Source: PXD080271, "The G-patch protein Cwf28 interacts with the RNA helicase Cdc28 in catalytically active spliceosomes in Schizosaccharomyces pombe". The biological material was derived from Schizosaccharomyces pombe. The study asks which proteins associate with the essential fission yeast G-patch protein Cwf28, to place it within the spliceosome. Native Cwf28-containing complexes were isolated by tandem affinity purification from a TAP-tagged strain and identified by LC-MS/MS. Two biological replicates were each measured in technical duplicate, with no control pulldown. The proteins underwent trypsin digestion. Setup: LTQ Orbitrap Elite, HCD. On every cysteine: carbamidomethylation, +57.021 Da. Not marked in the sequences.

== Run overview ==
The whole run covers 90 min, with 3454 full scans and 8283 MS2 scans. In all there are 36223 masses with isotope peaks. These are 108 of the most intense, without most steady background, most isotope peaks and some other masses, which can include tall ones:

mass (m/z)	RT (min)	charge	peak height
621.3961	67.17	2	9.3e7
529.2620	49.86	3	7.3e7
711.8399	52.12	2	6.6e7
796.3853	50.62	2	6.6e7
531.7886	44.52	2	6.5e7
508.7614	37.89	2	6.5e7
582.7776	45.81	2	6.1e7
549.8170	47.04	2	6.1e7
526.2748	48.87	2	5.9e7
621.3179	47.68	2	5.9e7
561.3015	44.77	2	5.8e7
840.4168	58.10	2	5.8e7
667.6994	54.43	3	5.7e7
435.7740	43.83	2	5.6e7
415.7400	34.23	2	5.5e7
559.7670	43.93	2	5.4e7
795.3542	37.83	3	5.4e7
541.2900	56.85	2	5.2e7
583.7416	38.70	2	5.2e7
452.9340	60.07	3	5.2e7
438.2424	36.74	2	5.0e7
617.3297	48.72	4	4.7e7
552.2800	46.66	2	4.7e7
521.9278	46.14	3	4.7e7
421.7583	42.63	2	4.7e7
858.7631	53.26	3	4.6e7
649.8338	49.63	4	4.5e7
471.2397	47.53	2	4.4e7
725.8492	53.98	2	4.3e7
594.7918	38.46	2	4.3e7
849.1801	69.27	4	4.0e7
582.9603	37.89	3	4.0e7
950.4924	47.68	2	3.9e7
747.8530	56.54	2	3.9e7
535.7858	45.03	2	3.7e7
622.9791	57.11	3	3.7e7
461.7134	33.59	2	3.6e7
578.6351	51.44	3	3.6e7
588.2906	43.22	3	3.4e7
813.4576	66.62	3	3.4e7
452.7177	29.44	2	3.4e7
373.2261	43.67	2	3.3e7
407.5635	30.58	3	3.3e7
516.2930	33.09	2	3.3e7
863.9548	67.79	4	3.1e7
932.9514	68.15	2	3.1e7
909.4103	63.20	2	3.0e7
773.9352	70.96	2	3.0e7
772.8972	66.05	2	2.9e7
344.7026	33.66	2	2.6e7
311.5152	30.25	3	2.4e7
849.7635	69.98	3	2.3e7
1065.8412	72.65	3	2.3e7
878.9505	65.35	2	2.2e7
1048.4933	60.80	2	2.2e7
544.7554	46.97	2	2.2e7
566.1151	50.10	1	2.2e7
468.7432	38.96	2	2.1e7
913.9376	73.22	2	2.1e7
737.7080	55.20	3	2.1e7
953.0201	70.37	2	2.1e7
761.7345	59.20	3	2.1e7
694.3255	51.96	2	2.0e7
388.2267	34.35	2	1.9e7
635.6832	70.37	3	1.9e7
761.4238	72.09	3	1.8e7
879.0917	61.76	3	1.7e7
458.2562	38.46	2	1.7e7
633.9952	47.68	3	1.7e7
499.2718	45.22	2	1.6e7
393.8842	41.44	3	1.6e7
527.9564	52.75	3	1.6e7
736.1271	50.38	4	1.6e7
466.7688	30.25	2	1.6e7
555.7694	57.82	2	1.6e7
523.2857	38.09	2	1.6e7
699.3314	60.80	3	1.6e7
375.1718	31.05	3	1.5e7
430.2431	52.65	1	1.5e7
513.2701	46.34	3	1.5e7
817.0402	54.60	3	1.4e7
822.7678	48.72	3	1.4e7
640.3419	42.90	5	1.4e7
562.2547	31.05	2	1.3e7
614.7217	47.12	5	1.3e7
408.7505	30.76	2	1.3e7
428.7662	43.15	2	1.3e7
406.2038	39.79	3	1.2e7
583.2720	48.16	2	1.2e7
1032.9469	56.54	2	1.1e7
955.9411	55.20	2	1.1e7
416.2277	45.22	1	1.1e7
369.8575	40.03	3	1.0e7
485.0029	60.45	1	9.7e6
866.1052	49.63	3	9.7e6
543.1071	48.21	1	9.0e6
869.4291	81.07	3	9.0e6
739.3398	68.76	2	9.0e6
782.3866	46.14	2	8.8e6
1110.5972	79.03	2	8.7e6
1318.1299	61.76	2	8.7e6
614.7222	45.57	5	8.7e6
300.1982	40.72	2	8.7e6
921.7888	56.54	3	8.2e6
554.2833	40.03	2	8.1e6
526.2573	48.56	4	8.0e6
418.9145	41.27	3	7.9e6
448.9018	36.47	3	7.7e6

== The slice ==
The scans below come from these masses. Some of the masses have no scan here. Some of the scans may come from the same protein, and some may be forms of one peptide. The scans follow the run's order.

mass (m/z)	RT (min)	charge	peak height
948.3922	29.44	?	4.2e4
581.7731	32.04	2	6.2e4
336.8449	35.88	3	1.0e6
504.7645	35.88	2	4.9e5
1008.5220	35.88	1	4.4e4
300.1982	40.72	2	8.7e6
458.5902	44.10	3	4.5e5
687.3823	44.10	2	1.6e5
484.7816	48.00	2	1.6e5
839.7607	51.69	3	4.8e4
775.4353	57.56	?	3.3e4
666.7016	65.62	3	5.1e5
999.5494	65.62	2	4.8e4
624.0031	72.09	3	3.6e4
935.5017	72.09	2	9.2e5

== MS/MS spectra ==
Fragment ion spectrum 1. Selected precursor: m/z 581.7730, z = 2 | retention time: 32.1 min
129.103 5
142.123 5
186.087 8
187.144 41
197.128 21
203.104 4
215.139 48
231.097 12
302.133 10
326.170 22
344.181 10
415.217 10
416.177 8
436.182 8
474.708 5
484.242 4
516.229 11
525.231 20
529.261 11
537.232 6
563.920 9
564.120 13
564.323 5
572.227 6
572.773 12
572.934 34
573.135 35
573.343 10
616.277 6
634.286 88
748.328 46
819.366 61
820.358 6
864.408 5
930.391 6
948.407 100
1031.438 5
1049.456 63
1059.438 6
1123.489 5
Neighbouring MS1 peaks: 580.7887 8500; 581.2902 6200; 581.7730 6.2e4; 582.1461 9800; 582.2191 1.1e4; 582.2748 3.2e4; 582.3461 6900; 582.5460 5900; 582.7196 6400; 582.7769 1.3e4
Peak annotations:
  436.182 y3
  537.232 y4
  634.286 y5
  748.328 y6
  819.366 y7
  948.407 y8
  474.708 y8++
  1049.456 y9
  525.231 y9++
  215.139 b2
  344.181 b3
  415.217 b4
  529.261 b5
  129.103 y1-H2O
  616.277 y5-H2O
  930.391 y8-H2O
  1031.438 y9-H2O
  516.229 y9-H2O++
  197.128 b2-H2O
  326.170 b3-H2O
  187.144 a2
  572.773 prec-H2O++
  186.087 internal-AN
  203.104 internal-TE-CO
  231.097 internal-TE
  302.133 internal-TEA
  416.177 internal-TEAN
Proposed sequence: ITEANPTCEK
Confidence: almost certain, 99%
Not ruled out: none
Protein: Nucleoporin nup124 (nup124, Q09904)

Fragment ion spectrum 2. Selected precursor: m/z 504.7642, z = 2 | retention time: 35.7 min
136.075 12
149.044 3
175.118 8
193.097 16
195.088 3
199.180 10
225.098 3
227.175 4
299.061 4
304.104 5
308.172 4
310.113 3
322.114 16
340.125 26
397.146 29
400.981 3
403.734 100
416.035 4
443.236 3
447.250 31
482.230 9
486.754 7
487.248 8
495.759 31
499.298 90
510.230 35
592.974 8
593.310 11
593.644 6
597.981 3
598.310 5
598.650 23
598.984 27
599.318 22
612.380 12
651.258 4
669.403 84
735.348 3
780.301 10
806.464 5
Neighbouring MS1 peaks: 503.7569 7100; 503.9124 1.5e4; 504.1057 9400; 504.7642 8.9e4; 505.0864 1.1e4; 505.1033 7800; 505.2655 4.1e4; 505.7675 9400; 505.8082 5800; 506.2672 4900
Peak annotations:
  175.118 y1
  499.298 y4
  612.380 y5
  669.403 y6
  806.464 y7
  403.734 y7++
  447.250 y8++
  340.125 b3
  397.146 b4
  510.230 b5
  735.348 b7
  322.114 b3-H2O
  495.759 prec-H2O++
  195.088 internal-HG
  225.098 internal-SH
  308.172 internal-HGI
Proposed sequence: DSHGIPQVR
Confidence: almost certain, 99%
Not ruled out: none
Protein: Small ribosomal subunit protein uS15 (rps13, P28189)

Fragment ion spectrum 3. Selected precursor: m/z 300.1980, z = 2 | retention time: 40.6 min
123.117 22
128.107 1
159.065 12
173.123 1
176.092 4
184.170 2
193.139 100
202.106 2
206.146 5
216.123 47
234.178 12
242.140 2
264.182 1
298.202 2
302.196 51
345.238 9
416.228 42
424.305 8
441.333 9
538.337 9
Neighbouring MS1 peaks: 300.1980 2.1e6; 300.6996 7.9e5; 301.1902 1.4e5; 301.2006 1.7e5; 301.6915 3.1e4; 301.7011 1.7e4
Peak annotations: none made
Proposed sequence: no reliable match

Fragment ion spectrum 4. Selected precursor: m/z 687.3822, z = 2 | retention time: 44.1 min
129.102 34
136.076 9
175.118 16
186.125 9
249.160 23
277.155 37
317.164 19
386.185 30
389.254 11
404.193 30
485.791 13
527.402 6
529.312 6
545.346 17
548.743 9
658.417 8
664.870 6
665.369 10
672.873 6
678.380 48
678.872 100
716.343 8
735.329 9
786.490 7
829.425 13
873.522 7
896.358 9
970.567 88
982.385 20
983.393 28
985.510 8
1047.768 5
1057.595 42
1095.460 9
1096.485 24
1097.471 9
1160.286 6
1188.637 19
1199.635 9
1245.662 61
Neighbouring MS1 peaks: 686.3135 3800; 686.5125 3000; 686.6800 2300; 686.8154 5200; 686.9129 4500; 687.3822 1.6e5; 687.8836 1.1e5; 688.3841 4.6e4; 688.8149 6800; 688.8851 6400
Peak annotations:
  175.118 y1
  389.254 y3
  545.346 y5
  658.417 y6
  786.490 y7
  873.522 y8
  970.567 y9
  485.791 y9++
  1057.595 y10
  529.312 y10++
  1188.637 y11
  1245.662 y12
  186.125 b2
  317.164 b3
  404.193 b4
  716.343 b7
  829.425 b8
  985.510 b10
  1199.635 b12
  386.185 b4-H2O
  678.380 prec-H2O++
  678.872 prec-NH3++
Proposed sequence: KGMSPSQIGVTLR
Confidence: almost certain, 99%
Not ruled out: none
Protein: Small ribosomal subunit protein uS15 (rps13, P28189)

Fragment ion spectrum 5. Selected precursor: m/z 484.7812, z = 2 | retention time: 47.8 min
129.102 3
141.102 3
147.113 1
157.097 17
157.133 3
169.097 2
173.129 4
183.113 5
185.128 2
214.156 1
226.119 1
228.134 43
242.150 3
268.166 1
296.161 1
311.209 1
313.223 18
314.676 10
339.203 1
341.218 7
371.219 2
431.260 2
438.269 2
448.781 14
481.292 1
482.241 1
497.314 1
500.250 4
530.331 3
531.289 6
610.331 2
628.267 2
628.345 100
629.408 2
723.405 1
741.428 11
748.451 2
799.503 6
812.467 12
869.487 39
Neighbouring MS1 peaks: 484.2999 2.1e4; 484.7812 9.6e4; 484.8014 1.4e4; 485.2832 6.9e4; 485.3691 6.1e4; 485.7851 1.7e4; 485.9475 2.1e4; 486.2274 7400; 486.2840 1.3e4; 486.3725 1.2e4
Peak annotations:
  147.113 y1
  531.289 y4
  628.345 y5
  314.676 y5++
  741.428 y6
  371.219 y6++
  812.467 y7
  869.487 y8
  157.097 b2
  228.134 b3
  341.218 b4
  438.269 b5
  610.331 y5-H2O
  129.102 a2
  313.223 a4
  157.133 internal-AL-CO
  185.128 internal-AL
  242.150 internal-GAL
  296.161 internal-PPT
  482.241 internal-PPTW
Proposed sequence: VGALPPTWK
Confidence: almost certain, 99%
Not ruled out: none
Protein: Small ribosomal subunit protein uS15 (rps13, P28189)
Probably co-isolated: APGLVVGLNK, 2+, precursor 484.30. Ions: b2 169.097, b3 226.119, b4 339.203, y4 431.260, y5 530.331, y8 799.503

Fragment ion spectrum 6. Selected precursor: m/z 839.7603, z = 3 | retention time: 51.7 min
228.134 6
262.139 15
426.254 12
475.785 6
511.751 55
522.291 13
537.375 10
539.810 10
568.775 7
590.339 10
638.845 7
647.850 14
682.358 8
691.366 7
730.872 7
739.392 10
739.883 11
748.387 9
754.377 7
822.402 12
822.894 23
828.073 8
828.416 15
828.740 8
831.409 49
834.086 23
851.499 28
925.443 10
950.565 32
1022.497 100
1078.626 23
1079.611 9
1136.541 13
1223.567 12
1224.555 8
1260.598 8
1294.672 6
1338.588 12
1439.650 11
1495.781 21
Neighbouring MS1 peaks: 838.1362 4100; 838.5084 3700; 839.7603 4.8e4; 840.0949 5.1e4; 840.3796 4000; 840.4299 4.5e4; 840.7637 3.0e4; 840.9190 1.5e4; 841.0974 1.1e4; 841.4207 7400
Peak annotations:
  262.139 y2
  522.291 y4
  754.377 y6
  925.443 y8
  1022.497 y9
  511.751 y9++
  1136.541 y10
  568.775 y10++
  1223.567 y11
  1338.588 y12
  1439.650 y13
  537.375 b5
  851.499 b8
  426.254 b8++
  950.565 b9
  475.785 b9++
  1078.626 b10
  539.810 b10++
  590.339 b11++
  647.850 b12++
  691.366 b13++
  1495.781 b14
  748.387 b14++
  638.845 b12-H2O++
  682.358 b13-H2O++
  739.392 b14-H2O++
  739.883 b14-NH3++
  834.086 prec-NH3+++
  228.134 internal-VQ
Proposed sequence: KPVLVNAEVQTDSNPGNTMFIDK
Confidence: almost certain, 99%
Not ruled out: none
Protein: Nucleoporin nup124 (nup124, Q09904)

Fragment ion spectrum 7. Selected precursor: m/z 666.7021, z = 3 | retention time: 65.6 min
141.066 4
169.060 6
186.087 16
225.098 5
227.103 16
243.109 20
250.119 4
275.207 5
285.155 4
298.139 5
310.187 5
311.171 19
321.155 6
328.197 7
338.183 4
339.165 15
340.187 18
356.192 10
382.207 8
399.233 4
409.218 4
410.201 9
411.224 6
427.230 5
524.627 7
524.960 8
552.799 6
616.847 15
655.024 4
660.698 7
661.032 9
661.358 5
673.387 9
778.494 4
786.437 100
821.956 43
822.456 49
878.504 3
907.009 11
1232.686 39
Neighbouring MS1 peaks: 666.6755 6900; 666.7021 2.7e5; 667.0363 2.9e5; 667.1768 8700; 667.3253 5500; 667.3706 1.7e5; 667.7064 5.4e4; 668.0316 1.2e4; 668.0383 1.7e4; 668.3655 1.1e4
Peak annotations:
  275.207 y2
  1232.686 y10
  616.847 y10++
  673.387 y11++
  786.437 y13++
  821.956 y14++
  878.504 y15++
  907.009 y16++
  186.087 b2
  243.109 b3
  356.192 b4
  427.230 b5
  169.060 b2-NH3
  225.098 b3-H2O
  338.183 b4-H2O
  339.165 b4-NH3
  409.218 b5-H2O
  410.201 b5-NH3
  328.197 a4
  399.233 a5
  660.698 prec-H2O+++
  661.032 prec-NH3+++
  227.103 internal-PE
  285.155 internal-NGL
  298.139 internal-APE
  340.187 internal-PEL
  411.224 internal-LAPE
  822.456 y14++ M+1
Proposed sequence: ANGLAPELPEDLYNLIKK
Confidence: highly likely, 90%
Not ruled out: none
Protein: Small ribosomal subunit protein uS15 (rps13, P28189)

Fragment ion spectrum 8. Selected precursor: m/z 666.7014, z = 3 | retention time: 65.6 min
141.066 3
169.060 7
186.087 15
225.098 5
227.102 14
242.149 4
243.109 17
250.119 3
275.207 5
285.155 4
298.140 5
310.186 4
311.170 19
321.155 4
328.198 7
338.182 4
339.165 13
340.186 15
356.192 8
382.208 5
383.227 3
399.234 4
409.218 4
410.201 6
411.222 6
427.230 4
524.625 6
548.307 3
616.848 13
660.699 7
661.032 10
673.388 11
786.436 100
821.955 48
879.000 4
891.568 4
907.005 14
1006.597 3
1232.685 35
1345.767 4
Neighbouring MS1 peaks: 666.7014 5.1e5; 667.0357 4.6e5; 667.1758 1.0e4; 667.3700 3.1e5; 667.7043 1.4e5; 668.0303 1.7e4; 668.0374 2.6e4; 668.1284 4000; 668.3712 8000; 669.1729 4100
The same precursor as scan 7 and at about the same time. Shared peaks include that scan's b5, y2, y10, y10++, y11++, y13++, y14++ and y16++.
Peak annotations:
  275.207 y2
  891.568 y7
  1006.597 y8
  1232.685 y10
  616.848 y10++
  1345.767 y11
  673.388 y11++
  786.436 y13++
  821.955 y14++
  907.005 y16++
  186.087 b2
  243.109 b3
  356.192 b4
  427.230 b5
  169.060 b2-NH3
  225.098 b3-H2O
  338.182 b4-H2O
  339.165 b4-NH3
  409.218 b5-H2O
  410.201 b5-NH3
  328.198 a4
  399.234 a5
  660.699 prec-H2O+++
  661.032 prec-NH3+++
  227.102 internal-PE
  242.149 internal-GLA
  285.155 internal-NGL
  298.140 internal-APE
  340.186 internal-PEL
  411.222 internal-LAPE
Proposed sequence: ANGLAPELPEDLYNLIKK
Confidence: almost certain, 99%
Not ruled out: none
Protein: Small ribosomal subunit protein uS15 (rps13, P28189)

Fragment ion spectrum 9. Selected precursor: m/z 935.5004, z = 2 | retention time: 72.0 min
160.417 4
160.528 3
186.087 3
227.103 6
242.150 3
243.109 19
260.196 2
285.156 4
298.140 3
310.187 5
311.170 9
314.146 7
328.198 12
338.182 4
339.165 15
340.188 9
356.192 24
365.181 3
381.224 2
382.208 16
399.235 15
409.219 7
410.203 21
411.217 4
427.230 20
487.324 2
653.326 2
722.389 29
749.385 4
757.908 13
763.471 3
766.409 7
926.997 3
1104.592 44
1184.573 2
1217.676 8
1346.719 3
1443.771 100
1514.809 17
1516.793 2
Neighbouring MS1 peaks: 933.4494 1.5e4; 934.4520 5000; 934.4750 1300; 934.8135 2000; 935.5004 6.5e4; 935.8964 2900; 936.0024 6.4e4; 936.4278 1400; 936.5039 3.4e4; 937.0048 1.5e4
Relative to scan 8, the neutral mass is about 128.10 Da lighter. The peaks in common include that scan's b2, b3, b4 and b5. Shifted by that mass, divided by the ion's charge: scan 8's y7 to 763.471 (y6 here), y10 to 1104.592 (y9 here), y11 to 1217.676 (y10 here), y13++ to 722.389 (y12++ here), y14++ to 757.908 (y13++ here).
Peak annotations:
  260.196 y2
  487.324 y4
  763.471 y6
  1104.592 y9
  1217.676 y10
  1346.719 y11
  1443.771 y12
  722.389 y12++
  1514.809 y13
  757.908 y13++
  186.087 b2
  243.109 b3
  356.192 b4
  427.230 b5
  653.326 b7
  766.409 b8
  338.182 b4-H2O
  339.165 b4-NH3
  409.219 b5-H2O
  410.203 b5-NH3
  749.385 b8-NH3
  328.198 a4
  399.235 a5
  227.103 internal-PE
  242.150 internal-GLA
  285.156 internal-NGL
  298.140 internal-APE
  340.188 internal-PEL
Proposed sequence: ANGLAPELPEDLYNLIK
Confidence: almost certain, 98%
Not ruled out: none
Protein: Small ribosomal subunit protein uS15 (rps13, P28189)

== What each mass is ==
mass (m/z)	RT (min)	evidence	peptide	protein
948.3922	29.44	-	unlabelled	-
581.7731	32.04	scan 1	ITEANPTCEK	nup124
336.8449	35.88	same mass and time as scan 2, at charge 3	DSHGIPQVR	rps13
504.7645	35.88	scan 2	DSHGIPQVR	rps13
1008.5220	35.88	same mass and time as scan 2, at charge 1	DSHGIPQVR	rps13
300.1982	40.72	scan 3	unlabelled	-
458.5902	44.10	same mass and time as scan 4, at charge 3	KGMSPSQIGVTLR	rps13
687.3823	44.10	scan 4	KGMSPSQIGVTLR	rps13
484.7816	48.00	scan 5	VGALPPTWK	rps13
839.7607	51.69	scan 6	KPVLVNAEVQTDSNPGNTMFIDK	nup124
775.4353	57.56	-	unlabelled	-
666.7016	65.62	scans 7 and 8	ANGLAPELPEDLYNLIKK	rps13
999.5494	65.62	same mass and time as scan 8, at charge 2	ANGLAPELPEDLYNLIKK	rps13
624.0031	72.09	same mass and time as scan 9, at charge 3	ANGLAPELPEDLYNLIK	rps13
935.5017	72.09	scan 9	ANGLAPELPEDLYNLIK	rps13

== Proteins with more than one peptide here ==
- Scans 1 and 6: 2 peptides of Nucleoporin nup124 (nup124, Q09904). These scans cover residues 194-203 and 293-315 of its 1159 residues.
- Scans 2, 4, 5, 7, 8 and 9: 5 peptides of Small ribosomal subunit protein uS15 (rps13, P28189). These scans cover residues 43-64, 77-94 and 132-140 of its 151 residues.